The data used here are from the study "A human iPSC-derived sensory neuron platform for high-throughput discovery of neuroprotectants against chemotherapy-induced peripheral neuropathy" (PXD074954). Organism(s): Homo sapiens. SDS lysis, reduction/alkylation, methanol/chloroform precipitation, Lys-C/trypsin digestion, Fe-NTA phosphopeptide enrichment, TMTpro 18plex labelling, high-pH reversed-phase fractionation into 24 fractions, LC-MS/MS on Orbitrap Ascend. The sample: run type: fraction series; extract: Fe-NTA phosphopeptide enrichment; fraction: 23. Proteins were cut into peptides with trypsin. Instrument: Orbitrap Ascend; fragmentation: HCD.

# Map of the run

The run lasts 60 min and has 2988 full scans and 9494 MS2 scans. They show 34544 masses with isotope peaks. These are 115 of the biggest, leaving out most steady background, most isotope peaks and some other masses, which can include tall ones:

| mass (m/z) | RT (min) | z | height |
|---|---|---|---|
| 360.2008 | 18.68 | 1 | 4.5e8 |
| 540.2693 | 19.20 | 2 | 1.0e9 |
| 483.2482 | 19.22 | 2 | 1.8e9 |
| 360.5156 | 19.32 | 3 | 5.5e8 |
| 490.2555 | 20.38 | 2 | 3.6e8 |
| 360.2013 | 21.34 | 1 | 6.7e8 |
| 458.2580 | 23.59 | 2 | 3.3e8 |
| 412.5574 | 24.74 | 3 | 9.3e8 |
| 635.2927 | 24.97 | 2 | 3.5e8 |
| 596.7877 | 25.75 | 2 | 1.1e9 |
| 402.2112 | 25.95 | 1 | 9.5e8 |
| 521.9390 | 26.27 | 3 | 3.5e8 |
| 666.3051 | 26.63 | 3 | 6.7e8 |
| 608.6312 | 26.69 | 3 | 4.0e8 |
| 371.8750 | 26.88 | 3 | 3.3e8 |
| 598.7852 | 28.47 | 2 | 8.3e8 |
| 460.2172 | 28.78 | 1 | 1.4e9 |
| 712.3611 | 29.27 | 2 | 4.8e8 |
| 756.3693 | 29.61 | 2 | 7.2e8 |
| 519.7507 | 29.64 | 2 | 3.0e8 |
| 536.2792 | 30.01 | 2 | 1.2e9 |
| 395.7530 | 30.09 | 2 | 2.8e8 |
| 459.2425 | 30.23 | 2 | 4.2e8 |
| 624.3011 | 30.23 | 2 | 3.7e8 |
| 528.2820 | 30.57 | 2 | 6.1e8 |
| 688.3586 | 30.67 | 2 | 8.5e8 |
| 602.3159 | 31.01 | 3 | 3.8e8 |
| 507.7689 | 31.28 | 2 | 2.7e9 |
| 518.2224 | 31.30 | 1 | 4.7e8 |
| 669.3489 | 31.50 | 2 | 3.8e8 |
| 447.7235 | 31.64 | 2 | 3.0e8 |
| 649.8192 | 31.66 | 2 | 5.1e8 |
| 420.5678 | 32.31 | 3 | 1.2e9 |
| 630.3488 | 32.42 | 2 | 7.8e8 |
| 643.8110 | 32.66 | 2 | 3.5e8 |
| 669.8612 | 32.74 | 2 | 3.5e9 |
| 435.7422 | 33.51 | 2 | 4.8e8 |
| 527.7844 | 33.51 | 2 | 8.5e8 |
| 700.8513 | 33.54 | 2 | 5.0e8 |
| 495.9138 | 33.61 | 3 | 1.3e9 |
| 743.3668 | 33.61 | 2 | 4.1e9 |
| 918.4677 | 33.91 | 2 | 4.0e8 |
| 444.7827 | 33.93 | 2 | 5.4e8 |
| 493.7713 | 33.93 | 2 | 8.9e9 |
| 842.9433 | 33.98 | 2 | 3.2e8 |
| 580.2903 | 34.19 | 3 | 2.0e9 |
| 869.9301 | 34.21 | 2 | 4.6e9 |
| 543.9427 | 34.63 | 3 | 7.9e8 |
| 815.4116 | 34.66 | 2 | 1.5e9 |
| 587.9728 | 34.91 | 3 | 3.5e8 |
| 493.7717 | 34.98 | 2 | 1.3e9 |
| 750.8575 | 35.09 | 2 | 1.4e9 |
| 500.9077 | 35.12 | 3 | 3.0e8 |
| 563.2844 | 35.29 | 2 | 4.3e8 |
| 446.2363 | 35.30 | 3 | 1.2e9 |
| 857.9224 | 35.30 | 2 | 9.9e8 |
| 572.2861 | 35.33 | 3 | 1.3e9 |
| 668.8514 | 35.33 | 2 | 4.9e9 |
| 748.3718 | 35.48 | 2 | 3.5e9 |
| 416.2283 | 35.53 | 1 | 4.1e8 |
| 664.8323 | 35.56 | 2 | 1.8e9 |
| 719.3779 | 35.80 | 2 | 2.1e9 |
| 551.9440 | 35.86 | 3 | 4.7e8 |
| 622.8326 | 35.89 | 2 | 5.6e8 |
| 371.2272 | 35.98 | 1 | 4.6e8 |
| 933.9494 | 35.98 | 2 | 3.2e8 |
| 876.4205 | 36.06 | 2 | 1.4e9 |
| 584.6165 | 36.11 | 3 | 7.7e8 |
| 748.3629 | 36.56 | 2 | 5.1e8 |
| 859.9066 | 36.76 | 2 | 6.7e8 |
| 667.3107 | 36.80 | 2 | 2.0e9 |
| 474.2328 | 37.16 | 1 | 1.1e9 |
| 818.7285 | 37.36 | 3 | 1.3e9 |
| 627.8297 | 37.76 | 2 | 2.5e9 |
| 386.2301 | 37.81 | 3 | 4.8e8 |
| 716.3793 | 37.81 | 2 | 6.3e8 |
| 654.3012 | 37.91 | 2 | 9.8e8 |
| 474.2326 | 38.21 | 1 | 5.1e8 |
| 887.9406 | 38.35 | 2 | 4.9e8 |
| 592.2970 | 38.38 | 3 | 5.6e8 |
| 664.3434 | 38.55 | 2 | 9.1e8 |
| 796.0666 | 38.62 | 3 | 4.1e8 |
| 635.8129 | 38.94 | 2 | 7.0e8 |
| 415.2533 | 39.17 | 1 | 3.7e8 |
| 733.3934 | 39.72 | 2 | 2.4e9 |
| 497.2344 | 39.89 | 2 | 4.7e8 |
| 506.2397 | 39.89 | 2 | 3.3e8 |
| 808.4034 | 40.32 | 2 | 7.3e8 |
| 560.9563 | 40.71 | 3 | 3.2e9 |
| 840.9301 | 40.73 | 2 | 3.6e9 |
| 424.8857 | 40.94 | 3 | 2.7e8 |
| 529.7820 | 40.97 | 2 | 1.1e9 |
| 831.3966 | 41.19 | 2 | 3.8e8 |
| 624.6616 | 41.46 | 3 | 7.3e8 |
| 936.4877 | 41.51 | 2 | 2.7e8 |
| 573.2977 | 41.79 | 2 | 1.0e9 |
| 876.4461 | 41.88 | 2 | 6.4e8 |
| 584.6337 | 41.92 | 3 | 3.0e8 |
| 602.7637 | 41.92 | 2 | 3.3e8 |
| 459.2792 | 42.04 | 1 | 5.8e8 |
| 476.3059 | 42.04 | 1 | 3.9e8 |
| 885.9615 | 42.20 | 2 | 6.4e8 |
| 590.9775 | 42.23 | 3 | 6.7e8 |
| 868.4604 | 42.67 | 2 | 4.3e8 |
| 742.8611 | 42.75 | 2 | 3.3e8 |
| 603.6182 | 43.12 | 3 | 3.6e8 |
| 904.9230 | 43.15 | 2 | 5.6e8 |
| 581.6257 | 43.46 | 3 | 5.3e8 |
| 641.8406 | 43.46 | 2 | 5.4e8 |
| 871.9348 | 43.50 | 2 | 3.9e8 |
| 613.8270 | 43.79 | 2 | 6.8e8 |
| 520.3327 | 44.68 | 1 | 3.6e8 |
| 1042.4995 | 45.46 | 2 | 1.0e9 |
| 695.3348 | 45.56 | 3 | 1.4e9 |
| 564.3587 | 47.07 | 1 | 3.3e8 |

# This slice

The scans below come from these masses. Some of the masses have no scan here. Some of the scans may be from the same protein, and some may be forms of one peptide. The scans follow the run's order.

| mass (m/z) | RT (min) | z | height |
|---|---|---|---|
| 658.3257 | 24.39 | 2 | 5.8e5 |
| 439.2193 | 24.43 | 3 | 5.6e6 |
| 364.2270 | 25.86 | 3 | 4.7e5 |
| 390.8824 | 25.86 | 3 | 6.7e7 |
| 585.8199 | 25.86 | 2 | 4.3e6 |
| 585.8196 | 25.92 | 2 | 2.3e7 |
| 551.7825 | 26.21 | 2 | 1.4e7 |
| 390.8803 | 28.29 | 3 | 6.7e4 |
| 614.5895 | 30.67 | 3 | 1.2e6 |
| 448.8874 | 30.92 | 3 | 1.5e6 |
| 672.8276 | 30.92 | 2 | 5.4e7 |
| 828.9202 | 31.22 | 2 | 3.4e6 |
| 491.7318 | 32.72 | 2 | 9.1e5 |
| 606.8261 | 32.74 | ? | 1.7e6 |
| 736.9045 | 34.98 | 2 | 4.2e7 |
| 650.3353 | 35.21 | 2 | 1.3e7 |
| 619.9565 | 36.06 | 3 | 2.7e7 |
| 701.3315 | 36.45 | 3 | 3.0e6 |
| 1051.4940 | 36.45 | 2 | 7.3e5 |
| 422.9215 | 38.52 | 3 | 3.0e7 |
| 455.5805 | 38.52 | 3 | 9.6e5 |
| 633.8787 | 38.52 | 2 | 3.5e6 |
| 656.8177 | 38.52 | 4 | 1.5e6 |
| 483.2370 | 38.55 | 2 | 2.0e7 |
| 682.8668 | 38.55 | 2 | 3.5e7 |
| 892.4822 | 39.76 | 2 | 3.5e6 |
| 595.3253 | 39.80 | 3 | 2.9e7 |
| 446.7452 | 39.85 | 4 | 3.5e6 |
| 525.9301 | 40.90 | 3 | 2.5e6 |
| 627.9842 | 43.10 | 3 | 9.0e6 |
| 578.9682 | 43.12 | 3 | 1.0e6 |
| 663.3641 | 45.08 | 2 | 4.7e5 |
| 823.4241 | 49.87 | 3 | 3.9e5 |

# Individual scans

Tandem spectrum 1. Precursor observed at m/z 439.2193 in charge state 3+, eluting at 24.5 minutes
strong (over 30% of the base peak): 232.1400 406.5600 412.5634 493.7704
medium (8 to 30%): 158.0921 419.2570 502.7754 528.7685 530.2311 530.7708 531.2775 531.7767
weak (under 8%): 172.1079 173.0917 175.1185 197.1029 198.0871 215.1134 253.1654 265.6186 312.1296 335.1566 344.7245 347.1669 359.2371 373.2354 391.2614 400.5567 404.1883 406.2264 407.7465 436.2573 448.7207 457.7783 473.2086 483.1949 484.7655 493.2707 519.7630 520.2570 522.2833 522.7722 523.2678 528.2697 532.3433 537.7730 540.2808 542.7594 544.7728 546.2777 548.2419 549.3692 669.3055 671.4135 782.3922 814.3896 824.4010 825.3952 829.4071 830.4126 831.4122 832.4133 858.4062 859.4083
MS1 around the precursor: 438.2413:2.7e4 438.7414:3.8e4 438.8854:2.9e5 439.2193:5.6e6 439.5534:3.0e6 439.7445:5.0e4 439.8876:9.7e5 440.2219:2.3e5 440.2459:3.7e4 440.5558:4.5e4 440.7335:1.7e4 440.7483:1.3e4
Call: (+304.21)-NLRGS(+79.97)GDGR [99%]
Protein: Protocadherin Fat 3 (FAT3, Q8TDW7)
Interpreted peaks: y1 175.12; y2 232.14; y3 347.17; y4 404.19; b1 419.26; b2 532.34; b3 2+ 344.72; b4 2+ 373.24; b7 2+ 542.76; y1-NH3 158.09; y2-NH3 215.11; y5-H3PO4 473.21; y6-H3PO4 530.23; y6-H3PO4 2+ 265.62; b3-NH3 671.41; b5-H3PO4 2+ 407.75; b6-H3PO4 2+ 436.26; b7-H3PO4 2+ 493.77; b8-H3PO4 2+ 522.28; a1 391.26; precursor-H3PO4 3+ 406.56

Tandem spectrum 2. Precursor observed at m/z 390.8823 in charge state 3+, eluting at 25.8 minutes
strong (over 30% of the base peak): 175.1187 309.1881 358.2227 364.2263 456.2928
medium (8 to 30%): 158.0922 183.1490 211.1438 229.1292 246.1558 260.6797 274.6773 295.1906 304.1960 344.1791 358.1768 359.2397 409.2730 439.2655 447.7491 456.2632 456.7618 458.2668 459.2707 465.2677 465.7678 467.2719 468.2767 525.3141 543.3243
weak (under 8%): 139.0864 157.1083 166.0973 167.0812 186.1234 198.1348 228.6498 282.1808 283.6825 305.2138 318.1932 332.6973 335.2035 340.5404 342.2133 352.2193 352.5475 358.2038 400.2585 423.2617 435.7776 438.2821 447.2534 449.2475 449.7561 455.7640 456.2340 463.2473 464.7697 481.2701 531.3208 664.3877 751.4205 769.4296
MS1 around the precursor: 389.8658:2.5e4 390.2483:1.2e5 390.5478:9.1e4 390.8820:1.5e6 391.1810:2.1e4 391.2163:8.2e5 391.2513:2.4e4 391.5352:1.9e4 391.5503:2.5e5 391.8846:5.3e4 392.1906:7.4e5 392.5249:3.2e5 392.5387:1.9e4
Call: (+304.21)-SRS(+79.97)PLAR [99%]
Protein: F-box/WD repeat-containing protein 8 (FBXW8, Q8N3Y1)
Interpreted peaks: y1 175.12; y2 246.16; y3 359.24; y4 456.29; y4 2+ 228.65; b2 2+ 274.68; b3 2+ 358.18; b5 2+ 463.25; y1-H2O 157.11; y1-NH3 158.09; y2-NH3 229.13; y3-NH3 342.21; y4-H2O 438.28; y4-NH3 439.27; y5-H3PO4 525.31; b2-NH3 531.32; b3-H3PO4 2+ 309.19; precursor-H3PO4 3+ 358.22; internal PL-CO 183.15; internal PL 211.14; internal PLA 282.18; tag ion 305.21

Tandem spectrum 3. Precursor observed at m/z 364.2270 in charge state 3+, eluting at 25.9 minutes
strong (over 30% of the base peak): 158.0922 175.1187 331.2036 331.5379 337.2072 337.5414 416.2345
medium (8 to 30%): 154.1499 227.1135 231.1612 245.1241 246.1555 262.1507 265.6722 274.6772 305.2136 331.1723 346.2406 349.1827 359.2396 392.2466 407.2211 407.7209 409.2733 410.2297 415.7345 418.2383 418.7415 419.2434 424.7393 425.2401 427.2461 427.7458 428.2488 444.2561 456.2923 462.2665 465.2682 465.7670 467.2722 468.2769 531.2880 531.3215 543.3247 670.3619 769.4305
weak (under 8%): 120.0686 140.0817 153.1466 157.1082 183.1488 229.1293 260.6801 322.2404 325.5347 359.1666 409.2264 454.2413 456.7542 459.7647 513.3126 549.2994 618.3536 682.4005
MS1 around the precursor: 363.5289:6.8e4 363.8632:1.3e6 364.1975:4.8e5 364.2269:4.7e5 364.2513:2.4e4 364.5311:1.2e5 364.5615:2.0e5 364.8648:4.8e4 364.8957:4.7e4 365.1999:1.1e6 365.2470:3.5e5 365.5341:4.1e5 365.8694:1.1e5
Relative to scan 2, the neutral mass is about 79.97 Da lighter. The peaks in common include that scan's b2 2+, y1, y2, y3 and y4.
Call: (+304.21)-SRSPLAR [99%]
Protein: F-box/WD repeat-containing protein 8 (FBXW8, Q8N3Y1)
Interpreted peaks: y1 175.12; y2 246.16; y3 359.24; y4 456.29; y5 543.32; b1 392.25; b2 2+ 274.68; y1-H2O 157.11; y1-NH3 158.09; y2-NH3 229.13; y6-NH3 682.40; b2-NH3 531.32; b2-H2O 2+ 265.67; b3-NH3 618.35; tag ion 305.21

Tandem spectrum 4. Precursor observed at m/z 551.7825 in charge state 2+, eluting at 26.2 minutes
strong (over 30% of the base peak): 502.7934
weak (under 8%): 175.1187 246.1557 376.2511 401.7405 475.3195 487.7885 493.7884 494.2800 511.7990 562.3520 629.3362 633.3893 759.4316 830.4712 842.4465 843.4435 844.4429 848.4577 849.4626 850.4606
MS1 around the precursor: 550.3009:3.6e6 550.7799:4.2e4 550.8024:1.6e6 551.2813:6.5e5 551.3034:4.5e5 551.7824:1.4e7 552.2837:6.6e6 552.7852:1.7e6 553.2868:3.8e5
Call: (+304.21)-AVSAGS(+79.97)AR [99%]
Protein: Vitamin K-dependent gamma-carboxylase (GGCX, P38435)
Interpreted peaks: y1 175.12; y2 246.16; b1 376.25; b2 475.32; b3 562.35; b4 633.39; y7-H3PO4 629.34; b6-H3PO4 759.43; b7-H3PO4 830.47; precursor-H3PO4 2+ 502.79

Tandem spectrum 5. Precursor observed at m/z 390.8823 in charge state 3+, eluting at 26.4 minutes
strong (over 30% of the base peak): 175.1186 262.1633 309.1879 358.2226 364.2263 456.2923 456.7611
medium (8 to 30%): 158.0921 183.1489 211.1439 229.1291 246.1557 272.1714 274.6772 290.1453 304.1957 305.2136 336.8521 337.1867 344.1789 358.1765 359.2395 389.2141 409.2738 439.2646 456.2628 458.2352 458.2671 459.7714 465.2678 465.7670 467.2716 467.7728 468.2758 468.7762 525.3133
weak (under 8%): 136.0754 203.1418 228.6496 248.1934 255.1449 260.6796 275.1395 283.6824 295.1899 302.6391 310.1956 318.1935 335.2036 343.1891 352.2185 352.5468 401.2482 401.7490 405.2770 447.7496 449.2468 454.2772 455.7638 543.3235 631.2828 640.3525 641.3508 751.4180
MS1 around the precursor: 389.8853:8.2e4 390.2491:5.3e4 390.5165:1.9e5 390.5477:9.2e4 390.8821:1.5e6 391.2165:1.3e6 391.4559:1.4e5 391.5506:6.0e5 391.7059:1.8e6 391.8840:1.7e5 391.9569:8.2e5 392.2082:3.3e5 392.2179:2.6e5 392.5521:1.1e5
The same precursor as scan 2. The peaks in common include scan 2's b2 2+, b3 2+, y1, y2, y3, y4 and y4 2+.
Call: (+304.21)-SRS(+79.97)PLAR [95%]
Protein: F-box/WD repeat-containing protein 8 (FBXW8, Q8N3Y1)
Interpreted peaks: y1 175.12; y2 246.16; y3 359.24; y4 456.29; y4 2+ 228.65; b2 2+ 274.68; b3 2+ 358.18; y1-NH3 158.09; y2-NH3 229.13; y4-NH3 439.26; y5-H3PO4 525.31; b3-H3PO4 2+ 309.19; precursor-H3PO4 3+ 358.22; internal PL-CO 183.15; internal PL 211.14; tag ion 305.21

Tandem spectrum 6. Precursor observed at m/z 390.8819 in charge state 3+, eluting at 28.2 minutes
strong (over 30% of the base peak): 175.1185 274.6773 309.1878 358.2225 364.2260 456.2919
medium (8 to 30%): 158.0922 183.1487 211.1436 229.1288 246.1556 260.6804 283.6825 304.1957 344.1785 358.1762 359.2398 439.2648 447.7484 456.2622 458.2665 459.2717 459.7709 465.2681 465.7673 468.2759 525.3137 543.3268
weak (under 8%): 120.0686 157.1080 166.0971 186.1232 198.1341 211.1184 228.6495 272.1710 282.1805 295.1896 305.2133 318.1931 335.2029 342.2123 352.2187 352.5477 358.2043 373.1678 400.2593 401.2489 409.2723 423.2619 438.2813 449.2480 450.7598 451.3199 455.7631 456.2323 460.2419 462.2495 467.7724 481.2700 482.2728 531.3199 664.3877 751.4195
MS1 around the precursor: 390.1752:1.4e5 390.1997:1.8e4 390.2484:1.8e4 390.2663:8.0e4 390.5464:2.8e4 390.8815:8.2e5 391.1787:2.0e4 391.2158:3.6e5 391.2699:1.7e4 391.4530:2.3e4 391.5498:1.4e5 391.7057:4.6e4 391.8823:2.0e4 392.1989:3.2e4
Same precursor as scan 2, but 2 min later. Shared peaks include scan 2's b2 2+, b3 2+, y1, y2, y3, y4 and y4 2+.
Call: (+304.21)-SRS(+79.97)PLAR [99%]
Protein: F-box/WD repeat-containing protein 8 (FBXW8, Q8N3Y1)
Interpreted peaks: y1 175.12; y2 246.16; y3 359.24; y4 456.29; y4 2+ 228.65; b2 2+ 274.68; b3 2+ 358.18; y1-H2O 157.11; y1-NH3 158.09; y2-NH3 229.13; y3-NH3 342.21; y4-H2O 438.28; y4-NH3 439.26; y5-H3PO4 525.31; b2-NH3 531.32; b3-H3PO4 2+ 309.19; precursor-H3PO4 3+ 358.22; internal PL-CO 183.15; internal PL 211.14; internal PLA 282.18; tag ion 305.21

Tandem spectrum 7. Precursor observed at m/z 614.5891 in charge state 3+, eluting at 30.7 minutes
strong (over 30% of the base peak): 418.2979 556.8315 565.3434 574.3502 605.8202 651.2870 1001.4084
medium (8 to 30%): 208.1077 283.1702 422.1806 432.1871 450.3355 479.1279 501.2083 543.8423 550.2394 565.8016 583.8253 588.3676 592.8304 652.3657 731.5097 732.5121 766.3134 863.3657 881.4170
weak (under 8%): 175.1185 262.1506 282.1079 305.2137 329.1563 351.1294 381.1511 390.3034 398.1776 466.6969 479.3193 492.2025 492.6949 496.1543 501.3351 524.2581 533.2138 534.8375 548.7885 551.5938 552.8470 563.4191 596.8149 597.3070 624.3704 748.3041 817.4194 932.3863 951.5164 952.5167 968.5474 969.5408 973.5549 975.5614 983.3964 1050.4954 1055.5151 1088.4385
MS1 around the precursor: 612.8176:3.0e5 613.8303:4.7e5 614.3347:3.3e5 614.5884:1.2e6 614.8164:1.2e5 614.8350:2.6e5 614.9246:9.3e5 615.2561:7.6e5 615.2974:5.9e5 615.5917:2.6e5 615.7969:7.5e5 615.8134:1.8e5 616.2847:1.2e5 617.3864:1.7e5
Call: (+304.21)-IM(+15.99)SC(+57.02)S(+79.97)PDTQC(+57.02)SR [99%]
Protein: (E3-independent) E2 ubiquitin-conjugating enzyme (UBE2O, Q9C0C9)
Interpreted peaks: y1 175.12; y2 262.15; y3 422.18; y4 550.24; y5 651.29; y6 766.31; y7 863.37; y7 2+ 432.19; b1 418.30; b3 652.37; y4-NH3 533.21; y6-H2O 748.30; y8-H3PO4 932.39; y8-H3PO4 2+ 466.70; b2-CH4SO 501.34; b3-CH4SO 588.37; b5-H3PO4 881.42; a1 390.30; a3 624.37; tag ion 305.21

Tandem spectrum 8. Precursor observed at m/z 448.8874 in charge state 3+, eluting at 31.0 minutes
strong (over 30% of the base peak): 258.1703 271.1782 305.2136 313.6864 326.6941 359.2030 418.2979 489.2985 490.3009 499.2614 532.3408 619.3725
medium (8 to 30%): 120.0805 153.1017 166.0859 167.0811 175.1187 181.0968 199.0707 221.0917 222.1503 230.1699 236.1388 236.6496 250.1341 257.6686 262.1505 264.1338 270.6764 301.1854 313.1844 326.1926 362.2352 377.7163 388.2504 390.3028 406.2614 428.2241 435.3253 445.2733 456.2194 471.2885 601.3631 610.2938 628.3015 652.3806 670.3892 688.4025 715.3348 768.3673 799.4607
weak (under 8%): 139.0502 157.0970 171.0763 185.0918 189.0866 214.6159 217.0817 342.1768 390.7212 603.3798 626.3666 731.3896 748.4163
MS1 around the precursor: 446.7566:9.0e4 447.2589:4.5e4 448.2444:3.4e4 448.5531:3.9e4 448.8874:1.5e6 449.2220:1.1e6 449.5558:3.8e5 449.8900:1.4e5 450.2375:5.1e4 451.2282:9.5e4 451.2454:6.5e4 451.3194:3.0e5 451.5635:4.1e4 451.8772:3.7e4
Call: (+304.21)-LNSEAS(+79.97)PSR [99%]
Protein: Chromatin assembly factor 1 subunit A (CHAF1A, Q13111)
Interpreted peaks: y1 175.12; y2 262.15; y3 359.20; b1 418.30; b2 532.34; b3 619.37; b4 748.42; y3-NH3 342.18; y4-H3PO4 428.22; y4-H3PO4 2+ 214.62; y5-H3PO4 499.26; y5-H3PO4 2+ 250.13; y6-H3PO4 628.30; y7-H3PO4 715.33; b3-H2O 601.36; b4-NH3 731.39; a1 390.30; tag ion 305.21

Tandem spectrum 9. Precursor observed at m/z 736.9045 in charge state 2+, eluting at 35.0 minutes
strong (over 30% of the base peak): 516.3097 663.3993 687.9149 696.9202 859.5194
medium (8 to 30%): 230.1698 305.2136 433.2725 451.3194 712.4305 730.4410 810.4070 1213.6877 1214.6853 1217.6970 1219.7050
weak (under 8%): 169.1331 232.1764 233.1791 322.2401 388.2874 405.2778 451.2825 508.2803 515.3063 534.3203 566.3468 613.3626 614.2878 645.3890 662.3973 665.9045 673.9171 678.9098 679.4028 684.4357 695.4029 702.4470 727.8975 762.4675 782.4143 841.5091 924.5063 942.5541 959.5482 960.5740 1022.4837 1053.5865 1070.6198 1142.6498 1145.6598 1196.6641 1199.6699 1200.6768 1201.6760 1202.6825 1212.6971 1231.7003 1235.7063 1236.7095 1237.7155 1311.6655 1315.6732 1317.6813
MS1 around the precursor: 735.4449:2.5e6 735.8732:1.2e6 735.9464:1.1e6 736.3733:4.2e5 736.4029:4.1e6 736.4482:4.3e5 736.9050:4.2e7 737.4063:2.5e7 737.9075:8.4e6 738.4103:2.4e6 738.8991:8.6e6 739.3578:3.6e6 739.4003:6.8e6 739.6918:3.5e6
Call: (+304.21)-QT(+79.97)PVPDK(+304.21) [99%]
Protein: Kinesin-like protein KIF3A (KIF3A, Q9Y496)
Interpreted peaks: y1 451.32; y2 566.35; y3 663.40; y4 762.47; y5 859.52; b1 433.27; b2 614.29; b4 810.41; b6 1022.48; y3-H2O 645.39; y5-H2O 841.51; y6-H3PO4 942.55; b2-H3PO4 516.31; b3-H3PO4 613.36; b4-H3PO4 712.43; b6-H3PO4 924.51; a1 405.28; a4 782.41; precursor-H3PO4 2+ 687.91; precursor-H2O 2+ 727.90; tag ion 305.21

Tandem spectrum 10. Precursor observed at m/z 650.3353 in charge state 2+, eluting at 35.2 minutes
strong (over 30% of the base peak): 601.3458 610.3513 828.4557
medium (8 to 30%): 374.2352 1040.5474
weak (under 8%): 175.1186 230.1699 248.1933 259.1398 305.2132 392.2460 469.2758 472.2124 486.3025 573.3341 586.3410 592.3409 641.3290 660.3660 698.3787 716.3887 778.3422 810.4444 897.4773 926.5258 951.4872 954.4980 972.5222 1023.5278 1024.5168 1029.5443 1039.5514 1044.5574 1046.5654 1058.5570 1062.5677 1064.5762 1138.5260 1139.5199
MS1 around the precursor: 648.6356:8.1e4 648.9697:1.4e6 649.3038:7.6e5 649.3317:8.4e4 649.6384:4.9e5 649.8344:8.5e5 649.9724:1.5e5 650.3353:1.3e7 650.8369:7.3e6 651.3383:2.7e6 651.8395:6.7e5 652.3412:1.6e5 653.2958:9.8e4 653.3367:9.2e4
Call: (+304.21)-S(+79.97)PASSPLTR [99%]
Protein: Isoform A of Proline/serine-rich coiled-coil protein 1 (PSRC1, Q6PGN9-2) (or a close relative)
Interpreted peaks: y1 175.12; y4 486.30; y5 573.33; y6 660.37; y8 828.46; b1 472.21; y2-NH3 259.14; y4-NH3 469.28; y8-H2O 810.44; b5-H3PO4 716.39; b7-H3PO4 926.53; precursor-H3PO4 2+ 601.35; precursor-H2O 2+ 641.33; tag ion 305.21

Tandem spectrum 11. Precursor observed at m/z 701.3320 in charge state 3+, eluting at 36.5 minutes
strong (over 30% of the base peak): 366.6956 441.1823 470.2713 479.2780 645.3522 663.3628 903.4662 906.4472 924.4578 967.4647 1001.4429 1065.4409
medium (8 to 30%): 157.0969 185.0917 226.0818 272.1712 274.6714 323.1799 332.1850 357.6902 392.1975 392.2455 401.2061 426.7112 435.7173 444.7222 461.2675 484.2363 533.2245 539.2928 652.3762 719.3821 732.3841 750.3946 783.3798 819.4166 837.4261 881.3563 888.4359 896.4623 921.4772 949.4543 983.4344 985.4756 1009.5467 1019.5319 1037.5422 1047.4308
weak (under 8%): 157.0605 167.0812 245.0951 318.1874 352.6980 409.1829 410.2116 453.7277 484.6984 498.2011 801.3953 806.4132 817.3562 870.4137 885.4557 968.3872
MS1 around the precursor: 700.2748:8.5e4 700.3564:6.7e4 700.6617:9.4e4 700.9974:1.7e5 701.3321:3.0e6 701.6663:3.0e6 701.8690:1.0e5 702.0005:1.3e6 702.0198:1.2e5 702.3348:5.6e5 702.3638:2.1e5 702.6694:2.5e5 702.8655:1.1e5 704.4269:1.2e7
Call: (+304.21)-SSPSSSSLPSPM(+15.99)S(+79.97)PTPR [98%]
Protein: Palladin (PALLD, Q8WX93)
Interpreted peaks: y2 272.17; y4 470.27; y7 881.36; y7 2+ 441.18; y8 968.39; y8 2+ 484.70; y9 1065.44; y9 2+ 533.22; b1 392.25; b2 479.28; b4 663.36; b5 750.39; b6 837.43; b7 924.46; b8 1037.54; y5-H3PO4 539.29; y7-H3PO4 783.38; y7-CH4SO 817.36; y7-H3PO4 2+ 392.20; y7-CH4SO 2+ 409.18; y8-H3PO4 870.41; y9-H3PO4 967.46; y9-CH4SO 1001.44; y9-H2O 1047.43; y9-H3PO4 2+ 484.24; b2-H2O 461.27; b4-H2O 645.35; b5-H2O 732.38; b6-H2O 819.42; b7-H2O 906.45; b8-H2O 1019.53; a7 896.46; a8 1009.55; internal SP-CO 157.10; internal SP-H2O 167.08; internal SP 185.09; internal PM(+15.99) 245.10

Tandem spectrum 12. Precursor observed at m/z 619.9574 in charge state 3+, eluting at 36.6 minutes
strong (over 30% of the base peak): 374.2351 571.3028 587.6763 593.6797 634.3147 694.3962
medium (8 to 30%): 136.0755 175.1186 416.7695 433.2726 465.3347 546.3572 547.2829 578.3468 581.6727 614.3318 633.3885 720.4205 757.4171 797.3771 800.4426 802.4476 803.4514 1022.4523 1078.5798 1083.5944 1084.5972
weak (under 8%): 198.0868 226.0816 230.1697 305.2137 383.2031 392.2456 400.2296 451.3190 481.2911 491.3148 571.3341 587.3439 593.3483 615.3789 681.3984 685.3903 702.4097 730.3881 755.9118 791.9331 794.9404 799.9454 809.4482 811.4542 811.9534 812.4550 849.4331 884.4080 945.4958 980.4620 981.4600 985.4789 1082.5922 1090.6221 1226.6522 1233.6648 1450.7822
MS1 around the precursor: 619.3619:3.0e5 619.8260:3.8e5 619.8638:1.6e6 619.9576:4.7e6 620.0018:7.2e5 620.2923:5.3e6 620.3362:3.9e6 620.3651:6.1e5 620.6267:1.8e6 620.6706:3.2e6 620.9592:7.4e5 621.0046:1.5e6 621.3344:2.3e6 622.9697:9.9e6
Call: (+304.21)-QLSSSS(+79.97)SYSGDISR [50%]; or (+304.21)-QLSSS(+79.97)SSYSGDISR [40%]
The site of the modification is ambiguous.
Protein: Multidrug resistance-associated protein 1 (ABCC1, P33527)
Interpreted peaks for the leading candidate: y1 175.12; y5 547.28; y6 634.31; y7 797.38; y8 884.41; b1 433.27; b2 546.36; b3 633.39; b4 720.42; b3-H2O 615.38; b4-H2O 702.41; imm Y 136.08; tag ion 305.21

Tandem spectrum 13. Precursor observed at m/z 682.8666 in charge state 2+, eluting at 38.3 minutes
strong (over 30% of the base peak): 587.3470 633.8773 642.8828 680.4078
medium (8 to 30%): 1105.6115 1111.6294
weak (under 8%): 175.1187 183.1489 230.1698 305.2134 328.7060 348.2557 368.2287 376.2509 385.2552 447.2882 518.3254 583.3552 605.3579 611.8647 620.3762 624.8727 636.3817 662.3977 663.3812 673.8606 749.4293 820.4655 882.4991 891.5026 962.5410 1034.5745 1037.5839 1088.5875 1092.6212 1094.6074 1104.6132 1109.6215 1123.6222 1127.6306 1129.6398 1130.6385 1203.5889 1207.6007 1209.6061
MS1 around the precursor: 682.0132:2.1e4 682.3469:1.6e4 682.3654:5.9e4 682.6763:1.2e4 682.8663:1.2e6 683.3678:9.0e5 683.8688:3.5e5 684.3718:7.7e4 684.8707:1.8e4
Call: (+304.21)-AAAS(+79.97)PPTPIR [99%]
Protein: Isoform A of Proline/serine-rich coiled-coil protein 1 (PSRC1, Q6PGN9-2)
Interpreted peaks: y1 175.12; y3 385.26; y5 583.36; y6 680.41; b1 376.25; b2 447.29; b3 518.33; y3-NH3 368.23; y6-H2O 662.40; y6-NH3 663.38; y7-H3PO4 749.43; y8-H3PO4 820.47; y9-H3PO4 891.50; b4-H3PO4 587.35; b7-H3PO4 882.50; a1 348.26; precursor-H3PO4 2+ 633.88; precursor-H2O 2+ 673.86; tag ion 305.21

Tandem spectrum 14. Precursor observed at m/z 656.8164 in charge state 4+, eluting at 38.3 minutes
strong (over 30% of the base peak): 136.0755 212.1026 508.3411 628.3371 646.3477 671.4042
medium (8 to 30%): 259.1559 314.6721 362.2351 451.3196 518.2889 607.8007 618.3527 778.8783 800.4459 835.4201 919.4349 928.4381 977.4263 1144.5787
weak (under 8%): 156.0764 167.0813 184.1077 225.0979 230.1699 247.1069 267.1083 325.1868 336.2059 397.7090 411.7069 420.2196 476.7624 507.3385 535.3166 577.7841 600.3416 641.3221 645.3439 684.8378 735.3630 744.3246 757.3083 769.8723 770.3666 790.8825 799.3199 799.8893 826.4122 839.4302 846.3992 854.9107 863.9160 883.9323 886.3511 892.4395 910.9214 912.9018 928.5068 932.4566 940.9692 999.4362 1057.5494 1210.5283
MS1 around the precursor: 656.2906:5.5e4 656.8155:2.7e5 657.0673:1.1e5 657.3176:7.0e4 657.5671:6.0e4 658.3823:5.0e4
Call: (+304.21)-GSS(+79.97)QPNLSTSHSEQEYGK(+304.21) [60%]; or (+304.21)-GS(+79.97)SQPNLSTSHSEQEYGK(+304.21) [40%]
The site of the modification is ambiguous.
Protein: Epsin-2 (EPN2, O95208)
Interpreted peaks for the leading candidate: y1 451.32; y2 508.34; y3 671.40; y3 2+ 336.21; y4 800.45; y5 928.51; y6 1057.55; y7 1144.58; y8 2+ 641.32; y9 2+ 684.84; y10 2+ 735.36; y11 2+ 778.88; y12 2+ 835.42; y13 2+ 892.44; y14 2+ 940.97; b1 362.24; b4 744.32; b14 2+ 912.90; b15 2+ 977.43; y11-H2O 2+ 769.87; y11-NH3 2+ 770.37; y12-H2O 2+ 826.41; y13-NH3 2+ 883.93; y14-NH3 2+ 932.46; b3-H3PO4 518.29; b4-H3PO4 646.35; b13-H3PO4 2+ 799.89; b14-H3PO4 2+ 863.92; b15-H3PO4 2+ 928.44; internal PN-CO 184.11; internal PN 212.10; internal SH 225.10; internal PNL 325.19; imm Y 136.08

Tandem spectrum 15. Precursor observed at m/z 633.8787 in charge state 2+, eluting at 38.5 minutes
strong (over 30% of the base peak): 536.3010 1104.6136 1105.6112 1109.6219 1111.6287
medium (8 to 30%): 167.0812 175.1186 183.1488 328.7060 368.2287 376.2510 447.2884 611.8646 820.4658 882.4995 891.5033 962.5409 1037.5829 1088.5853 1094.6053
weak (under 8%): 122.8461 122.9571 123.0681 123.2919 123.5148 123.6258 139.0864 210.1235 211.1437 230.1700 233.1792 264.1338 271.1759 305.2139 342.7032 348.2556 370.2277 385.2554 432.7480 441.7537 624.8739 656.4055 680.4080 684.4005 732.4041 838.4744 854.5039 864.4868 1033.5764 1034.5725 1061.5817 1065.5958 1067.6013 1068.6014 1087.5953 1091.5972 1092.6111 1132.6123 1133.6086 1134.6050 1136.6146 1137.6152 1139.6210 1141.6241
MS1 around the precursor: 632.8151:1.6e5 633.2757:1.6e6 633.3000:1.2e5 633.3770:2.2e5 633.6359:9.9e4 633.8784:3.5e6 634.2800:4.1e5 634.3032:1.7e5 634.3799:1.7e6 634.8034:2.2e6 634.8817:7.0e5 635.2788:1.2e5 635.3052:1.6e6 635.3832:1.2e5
Against scan 13, this peptide measures about 97.98 Da lighter. Recurring here: that scan's b1, b2, y1, y3 and y6.
Call: (+304.21)-AAAS(-18.01)PPTPIR [90%]
Protein: Isoform A of Proline/serine-rich coiled-coil protein 1 (PSRC1, Q6PGN9-2)
Interpreted peaks: y1 175.12; y3 385.26; y6 680.41; y8 820.47; y9 891.50; b1 376.25; b2 447.29; b5 684.40; b7 882.50; y2-NH3 271.18; y3-NH3 368.23; y7-NH3 732.40; b7-H2O 864.49; a1 348.26; a5 656.41; a7 854.50; precursor-H2O 2+ 624.87; internal S(-18.01)PP 264.13; tag ion 305.21

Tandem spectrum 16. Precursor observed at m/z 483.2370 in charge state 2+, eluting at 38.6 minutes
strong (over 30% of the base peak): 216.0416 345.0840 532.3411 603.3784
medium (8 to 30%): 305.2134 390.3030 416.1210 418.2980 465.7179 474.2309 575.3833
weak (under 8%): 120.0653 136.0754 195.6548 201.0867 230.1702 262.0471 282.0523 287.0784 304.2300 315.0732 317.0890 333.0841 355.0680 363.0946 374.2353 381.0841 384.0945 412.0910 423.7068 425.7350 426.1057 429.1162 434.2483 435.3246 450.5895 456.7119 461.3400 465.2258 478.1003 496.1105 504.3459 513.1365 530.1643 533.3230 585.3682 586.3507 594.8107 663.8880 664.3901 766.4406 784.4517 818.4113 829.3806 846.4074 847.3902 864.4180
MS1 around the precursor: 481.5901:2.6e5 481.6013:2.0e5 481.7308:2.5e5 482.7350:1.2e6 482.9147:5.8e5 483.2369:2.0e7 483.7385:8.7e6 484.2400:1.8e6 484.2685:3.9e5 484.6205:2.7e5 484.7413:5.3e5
Call: (+42.01)-S(+79.97)TPARRR [50%]; or (+42.01)-ST(+79.97)PARRR [10%]; or something unlisted [40%]
The site of the modification is ambiguous.
Protein: Ubiquitin-conjugating enzyme E2 A (UBE2A, P49459) (or a close relative), if the peptide is right
Interpreted peaks for the leading candidate: precursor-H3PO4 2+ 434.25; precursor-H2O 2+ 474.23

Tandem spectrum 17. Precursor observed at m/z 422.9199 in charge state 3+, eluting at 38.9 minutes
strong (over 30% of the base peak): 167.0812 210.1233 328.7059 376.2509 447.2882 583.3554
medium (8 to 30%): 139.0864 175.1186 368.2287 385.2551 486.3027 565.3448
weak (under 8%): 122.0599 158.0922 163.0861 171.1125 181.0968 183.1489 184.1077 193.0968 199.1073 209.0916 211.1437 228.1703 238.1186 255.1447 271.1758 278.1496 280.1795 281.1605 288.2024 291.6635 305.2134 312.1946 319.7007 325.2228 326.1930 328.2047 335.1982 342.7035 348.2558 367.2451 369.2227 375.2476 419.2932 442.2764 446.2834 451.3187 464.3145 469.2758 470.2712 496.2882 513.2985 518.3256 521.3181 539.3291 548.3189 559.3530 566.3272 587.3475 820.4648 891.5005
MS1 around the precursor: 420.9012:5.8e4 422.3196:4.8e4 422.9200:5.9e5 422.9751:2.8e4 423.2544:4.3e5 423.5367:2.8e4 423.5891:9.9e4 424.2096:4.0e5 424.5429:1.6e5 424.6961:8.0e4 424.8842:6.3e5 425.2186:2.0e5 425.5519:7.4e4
Same neutral mass as scan 15, at another charge and at about the same time. Shared peaks include that scan's b1, b2, y1, y3, y8 and y9.
Call: (+304.21)-AAAS(-18.01)PPTPIR [90%]
Protein: Isoform A of Proline/serine-rich coiled-coil protein 1 (PSRC1, Q6PGN9-2)
Interpreted peaks: y1 175.12; y2 288.20; y3 385.26; y4 486.30; y5 583.36; y8 820.46; y9 891.50; b1 376.25; b2 447.29; b3 518.33; b4 587.35; y1-NH3 158.09; y2-NH3 271.18; y3-H2O 367.25; y3-NH3 368.23; y4-NH3 469.28; y5-H2O 565.34; y5-NH3 566.33; a1 348.26; a2 419.29; a4 559.35; internal S(-18.01)P-CO 139.09; internal S(-18.01)P 167.08; internal PT-CO 171.11; internal PT-H2O 181.10; internal PI-CO 183.15; internal PT 199.11; internal PI 211.14; internal AS(-18.01)P 238.12; tag ion 305.21

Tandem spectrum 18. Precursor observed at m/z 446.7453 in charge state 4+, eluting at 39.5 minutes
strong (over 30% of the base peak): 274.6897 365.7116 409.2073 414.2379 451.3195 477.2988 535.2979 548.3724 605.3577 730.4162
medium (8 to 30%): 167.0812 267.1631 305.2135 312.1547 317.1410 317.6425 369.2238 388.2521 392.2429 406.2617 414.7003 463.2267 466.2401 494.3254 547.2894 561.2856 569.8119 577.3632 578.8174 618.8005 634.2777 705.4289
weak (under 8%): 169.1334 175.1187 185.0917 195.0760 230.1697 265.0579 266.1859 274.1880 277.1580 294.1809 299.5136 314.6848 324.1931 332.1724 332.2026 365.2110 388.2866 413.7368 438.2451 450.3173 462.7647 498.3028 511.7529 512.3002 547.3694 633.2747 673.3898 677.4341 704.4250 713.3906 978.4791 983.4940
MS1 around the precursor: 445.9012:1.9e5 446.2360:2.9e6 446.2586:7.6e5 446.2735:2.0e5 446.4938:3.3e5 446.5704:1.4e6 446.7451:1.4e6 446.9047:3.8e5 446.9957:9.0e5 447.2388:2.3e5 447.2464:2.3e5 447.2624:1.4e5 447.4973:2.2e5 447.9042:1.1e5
Call: (+304.21)-ERGT(+79.97)PPVDPK(+304.21) [99%]
Protein: Protein PRRC2A (PRRC2A, P48634)
Interpreted peaks: y1 451.32; y2 548.37; y2 2+ 274.69; y3 2+ 332.20; b3 2+ 324.19; b4 2+ 414.70; b5 2+ 463.23; b6 2+ 511.75; b7 2+ 561.29; b8 2+ 618.80; b4-H3PO4 730.42; b4-H3PO4 2+ 365.71; b5-H3PO4 2+ 414.24; b6-H3PO4 2+ 462.76; b7-H3PO4 2+ 512.30; b8-H3PO4 2+ 569.81; a1 406.26; internal PPV 294.18; internal PVD 312.15; internal PPVD 409.21; tag ion 305.21

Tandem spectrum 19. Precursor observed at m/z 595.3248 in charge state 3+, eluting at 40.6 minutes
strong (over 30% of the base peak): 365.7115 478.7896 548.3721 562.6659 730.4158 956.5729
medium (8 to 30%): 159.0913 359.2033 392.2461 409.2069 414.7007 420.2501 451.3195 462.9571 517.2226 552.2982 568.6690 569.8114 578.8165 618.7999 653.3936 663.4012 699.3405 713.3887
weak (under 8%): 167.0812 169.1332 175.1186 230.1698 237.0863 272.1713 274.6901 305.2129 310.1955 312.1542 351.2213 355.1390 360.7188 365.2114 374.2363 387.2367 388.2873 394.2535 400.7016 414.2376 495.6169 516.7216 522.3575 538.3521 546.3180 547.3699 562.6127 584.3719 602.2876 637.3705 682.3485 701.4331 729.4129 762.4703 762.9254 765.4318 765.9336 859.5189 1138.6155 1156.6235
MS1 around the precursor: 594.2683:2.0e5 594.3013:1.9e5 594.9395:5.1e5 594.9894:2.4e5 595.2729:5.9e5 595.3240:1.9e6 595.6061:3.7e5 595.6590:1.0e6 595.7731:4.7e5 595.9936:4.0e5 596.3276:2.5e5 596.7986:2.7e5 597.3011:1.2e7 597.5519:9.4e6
The same neutral mass as scan 18, in a different charge state. The peaks in common include scan 18's b4 2+, b8 2+, y1, y2 and y2 2+.
Call: (+304.21)-ERGT(+79.97)PPVDPK(+304.21) [99%]
Protein: Protein PRRC2A (PRRC2A, P48634)
Interpreted peaks: y1 451.32; y2 548.37; y2 2+ 274.69; y3 663.40; y4 762.47; y5 859.52; y6 956.57; y6 2+ 478.79; b4 2+ 414.70; b8 2+ 618.80; b4-H3PO4 730.42; b4-H3PO4 2+ 365.71; b5-H3PO4 2+ 414.24; b8-H3PO4 1138.62; b8-H3PO4 2+ 569.81; precursor-H3PO4 3+ 562.67; internal PVD 312.15; internal PPVD 409.21; tag ion 305.21

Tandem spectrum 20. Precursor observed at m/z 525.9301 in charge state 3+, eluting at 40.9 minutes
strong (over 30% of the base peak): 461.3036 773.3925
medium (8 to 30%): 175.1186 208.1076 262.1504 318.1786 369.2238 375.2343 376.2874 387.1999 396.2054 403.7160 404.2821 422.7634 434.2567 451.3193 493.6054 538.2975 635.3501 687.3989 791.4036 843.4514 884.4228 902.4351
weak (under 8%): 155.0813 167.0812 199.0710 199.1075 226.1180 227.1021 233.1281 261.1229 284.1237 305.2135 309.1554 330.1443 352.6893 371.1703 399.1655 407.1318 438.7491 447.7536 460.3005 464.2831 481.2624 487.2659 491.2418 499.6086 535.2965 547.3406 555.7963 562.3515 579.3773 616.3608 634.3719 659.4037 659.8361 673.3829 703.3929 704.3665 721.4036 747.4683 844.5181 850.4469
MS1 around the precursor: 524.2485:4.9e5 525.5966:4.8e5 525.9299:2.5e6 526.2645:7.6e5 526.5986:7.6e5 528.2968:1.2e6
Call: (+304.21)-VGPESS(+79.97)PYLSR [98%]
Protein: PDZ domain-containing protein 4 (PDZD4, Q76G19)
Interpreted peaks: y1 175.12; y2 262.15; y3 375.23; y4 538.30; y5 635.35; y5 2+ 318.18; b1 404.28; b2 461.30; b4 687.40; y6-H3PO4 704.37; y6-H3PO4 2+ 352.69; y7-H3PO4 791.40; y7-H3PO4 2+ 396.21; b6-H3PO4 843.45; a1 376.29; a4 659.40; internal GP 155.08; internal PE-CO 199.11; internal PE 227.10; internal PY-CO 233.13; internal PY 261.12; internal GPE 284.12; tag ion 305.21

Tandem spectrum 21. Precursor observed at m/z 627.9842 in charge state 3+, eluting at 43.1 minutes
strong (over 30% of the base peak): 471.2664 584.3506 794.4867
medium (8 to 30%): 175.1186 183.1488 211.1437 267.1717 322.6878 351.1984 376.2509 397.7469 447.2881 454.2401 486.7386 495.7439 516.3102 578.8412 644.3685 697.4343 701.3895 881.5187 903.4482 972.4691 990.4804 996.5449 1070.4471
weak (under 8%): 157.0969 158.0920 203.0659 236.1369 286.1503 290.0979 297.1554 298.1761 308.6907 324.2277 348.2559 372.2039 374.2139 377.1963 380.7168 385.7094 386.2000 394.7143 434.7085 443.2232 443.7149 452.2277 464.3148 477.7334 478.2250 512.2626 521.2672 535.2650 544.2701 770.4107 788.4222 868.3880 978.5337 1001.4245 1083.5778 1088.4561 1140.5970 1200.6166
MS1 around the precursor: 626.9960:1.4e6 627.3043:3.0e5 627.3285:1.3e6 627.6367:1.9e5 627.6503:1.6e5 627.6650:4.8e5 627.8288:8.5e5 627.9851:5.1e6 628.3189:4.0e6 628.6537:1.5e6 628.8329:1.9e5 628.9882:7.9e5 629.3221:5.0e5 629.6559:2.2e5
Call: (+304.21)-AAS(+79.97)QGSDSPLLPAQR [99%]
Protein: SH3 and PX domain-containing protein 2A (SH3PXD2A, Q5TCZ1)
Interpreted peaks: y1 175.12; y3 374.21; y4 471.27; y4 2+ 236.14; y5 584.35; y6 697.43; y7 794.49; y7 2+ 397.75; y8 881.52; y9 996.54; y10 1083.58; y11 1140.60; b1 376.25; b2 447.29; b7 1001.42; b8 1088.46; y1-NH3 158.09; y2-NH3 286.15; y4-NH3 454.24; y9-H2O 978.53; b3-H3PO4 516.31; b4-H3PO4 644.37; b5-H3PO4 701.39; b6-H3PO4 788.42; b6-H2O 868.39; b7-H3PO4 903.45; b8-H3PO4 990.48; b8-H2O 1070.45; b10-H3PO4 1200.62; a1 348.26; internal PL-CO 183.15; internal SD 203.07; internal PL 211.14; internal SDS 290.10; internal PAQ 297.16; internal SPL 298.18; internal PLL 324.23

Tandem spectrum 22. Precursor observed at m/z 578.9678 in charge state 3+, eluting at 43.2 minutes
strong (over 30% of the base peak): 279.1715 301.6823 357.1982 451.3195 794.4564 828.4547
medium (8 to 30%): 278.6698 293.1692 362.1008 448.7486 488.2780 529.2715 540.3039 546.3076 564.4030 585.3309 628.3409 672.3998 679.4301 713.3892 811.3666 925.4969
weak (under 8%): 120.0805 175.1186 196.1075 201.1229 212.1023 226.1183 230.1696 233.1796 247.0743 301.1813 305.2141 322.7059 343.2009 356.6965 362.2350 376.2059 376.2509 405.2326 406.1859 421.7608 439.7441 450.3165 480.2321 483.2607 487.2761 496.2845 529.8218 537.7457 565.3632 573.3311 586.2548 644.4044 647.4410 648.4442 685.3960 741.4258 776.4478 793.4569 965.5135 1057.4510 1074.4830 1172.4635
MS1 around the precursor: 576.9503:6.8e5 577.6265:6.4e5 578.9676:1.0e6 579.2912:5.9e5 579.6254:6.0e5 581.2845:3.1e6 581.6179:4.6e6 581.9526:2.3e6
Call: (+304.21)-AQS(+79.97)VHSLVPQER [99%]
Protein: Mitogen-activated protein kinase-binding protein 1 (MAPKBP1, O60336)
Interpreted peaks: y1 175.12; y4 529.27; y5 628.34; y6 741.43; y7 828.45; y8 965.51; y8 2+ 483.26; b1 376.25; b3-H3PO4 573.33; b4-H3PO4 672.40; b5-H3PO4 2+ 405.23; b6-H3PO4 2+ 448.75; precursor-H3PO4 3+ 546.31; tag ion 305.21

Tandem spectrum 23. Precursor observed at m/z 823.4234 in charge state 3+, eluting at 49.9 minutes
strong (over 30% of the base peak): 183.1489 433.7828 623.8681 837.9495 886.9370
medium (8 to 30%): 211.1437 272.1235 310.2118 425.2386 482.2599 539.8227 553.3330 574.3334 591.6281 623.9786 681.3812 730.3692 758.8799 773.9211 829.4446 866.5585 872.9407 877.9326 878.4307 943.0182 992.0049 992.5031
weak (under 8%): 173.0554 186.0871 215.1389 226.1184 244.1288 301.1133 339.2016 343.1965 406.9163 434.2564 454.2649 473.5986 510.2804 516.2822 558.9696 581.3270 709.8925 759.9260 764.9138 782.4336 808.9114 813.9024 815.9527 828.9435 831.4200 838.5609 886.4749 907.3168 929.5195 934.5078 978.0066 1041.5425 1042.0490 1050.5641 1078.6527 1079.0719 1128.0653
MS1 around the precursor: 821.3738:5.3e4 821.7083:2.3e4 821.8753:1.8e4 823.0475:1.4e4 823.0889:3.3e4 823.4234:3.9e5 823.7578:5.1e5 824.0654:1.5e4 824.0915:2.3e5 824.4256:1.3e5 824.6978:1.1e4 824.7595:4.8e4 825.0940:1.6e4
Call: no reliable match

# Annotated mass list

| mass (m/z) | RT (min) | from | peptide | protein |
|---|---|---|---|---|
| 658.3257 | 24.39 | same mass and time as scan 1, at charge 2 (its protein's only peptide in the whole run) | (+304.21)-NLRGS(+79.97)GDGR | FAT3 (rests on one peptide) |
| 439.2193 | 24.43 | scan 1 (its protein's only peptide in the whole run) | (+304.21)-NLRGS(+79.97)GDGR | FAT3 (rests on one peptide) |
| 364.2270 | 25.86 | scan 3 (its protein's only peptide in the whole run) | (+304.21)-SRSPLAR | FBXW8 (rests on one peptide) |
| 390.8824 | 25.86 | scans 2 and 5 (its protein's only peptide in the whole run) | (+304.21)-SRS(+79.97)PLAR | FBXW8 (rests on one peptide) |
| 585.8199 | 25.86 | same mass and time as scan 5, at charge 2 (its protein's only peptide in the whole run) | (+304.21)-SRS(+79.97)PLAR | FBXW8 (rests on one peptide) |
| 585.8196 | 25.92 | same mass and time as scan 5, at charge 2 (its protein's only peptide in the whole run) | (+304.21)-SRS(+79.97)PLAR | FBXW8 (rests on one peptide) |
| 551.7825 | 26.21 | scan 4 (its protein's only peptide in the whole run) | (+304.21)-AVSAGS(+79.97)AR | GGCX (rests on one peptide) |
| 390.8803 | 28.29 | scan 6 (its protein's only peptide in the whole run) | (+304.21)-SRS(+79.97)PLAR | FBXW8 (rests on one peptide) |
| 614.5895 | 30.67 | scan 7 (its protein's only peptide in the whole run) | (+304.21)-IM(+15.99)SC(+57.02)S(+79.97)PDTQC(+57.02)SR | UBE2O (rests on one peptide) |
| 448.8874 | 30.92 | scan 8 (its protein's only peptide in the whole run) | (+304.21)-LNSEAS(+79.97)PSR | CHAF1A (rests on one peptide) |
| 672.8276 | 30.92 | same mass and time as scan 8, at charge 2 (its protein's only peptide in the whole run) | (+304.21)-LNSEAS(+79.97)PSR | CHAF1A (rests on one peptide) |
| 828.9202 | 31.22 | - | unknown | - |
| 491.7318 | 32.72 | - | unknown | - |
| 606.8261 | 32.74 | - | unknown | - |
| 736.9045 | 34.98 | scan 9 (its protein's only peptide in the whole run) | (+304.21)-QT(+79.97)PVPDK(+304.21) | KIF3A (rests on one peptide) |
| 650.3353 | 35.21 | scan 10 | (+304.21)-S(+79.97)PASSPLTR | PSRC1 (or a close relative) |
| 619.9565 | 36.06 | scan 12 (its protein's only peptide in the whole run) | (+304.21)-QLSSSS(+79.97)SYSGDISR (site uncertain) | ABCC1 (rests on one peptide) |
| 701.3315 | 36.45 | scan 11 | (+304.21)-SSPSSSSLPSPM(+15.99)S(+79.97)PTPR | PALLD |
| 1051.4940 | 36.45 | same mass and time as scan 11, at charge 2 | (+304.21)-SSPSSSSLPSPM(+15.99)S(+79.97)PTPR | PALLD |
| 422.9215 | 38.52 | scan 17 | (+304.21)-AAAS(-18.01)PPTPIR | PSRC1 |
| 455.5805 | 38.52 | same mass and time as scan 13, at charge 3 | (+304.21)-AAAS(+79.97)PPTPIR | PSRC1 |
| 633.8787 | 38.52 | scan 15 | (+304.21)-AAAS(-18.01)PPTPIR | PSRC1 |
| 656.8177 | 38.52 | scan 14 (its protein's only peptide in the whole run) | (+304.21)-GSS(+79.97)QPNLSTSHSEQEYGK(+304.21) (site uncertain) | EPN2 (rests on one peptide) |
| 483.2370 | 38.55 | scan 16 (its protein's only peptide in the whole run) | (+42.01)-S(+79.97)TPARRR (only a guess) | UBE2A (or a close relative), if the peptide is right (rests on one peptide) |
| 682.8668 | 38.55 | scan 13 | (+304.21)-AAAS(+79.97)PPTPIR | PSRC1 |
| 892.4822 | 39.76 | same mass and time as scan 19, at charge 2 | (+304.21)-ERGT(+79.97)PPVDPK(+304.21) | PRRC2A |
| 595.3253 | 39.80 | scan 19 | (+304.21)-ERGT(+79.97)PPVDPK(+304.21) | PRRC2A |
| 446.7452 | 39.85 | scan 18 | (+304.21)-ERGT(+79.97)PPVDPK(+304.21) | PRRC2A |
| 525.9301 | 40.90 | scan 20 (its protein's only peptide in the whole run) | (+304.21)-VGPESS(+79.97)PYLSR | PDZD4 (rests on one peptide) |
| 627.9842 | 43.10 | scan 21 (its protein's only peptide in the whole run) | (+304.21)-AAS(+79.97)QGSDSPLLPAQR | SH3PXD2A (rests on one peptide) |
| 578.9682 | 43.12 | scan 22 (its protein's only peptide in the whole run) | (+304.21)-AQS(+79.97)VHSLVPQER | MAPKBP1 (rests on one peptide) |
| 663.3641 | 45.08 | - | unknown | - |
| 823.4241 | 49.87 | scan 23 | unknown | - |

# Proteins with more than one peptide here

- Scans 10, 13, 15 and 17: 2 peptides of Isoform A of Proline/serine-rich coiled-coil protein 1 (PSRC1, Q6PGN9-2). These scans cover residues 186-194 and 209-218 of its 333 residues. 1 of the peptides could also come from a close relative.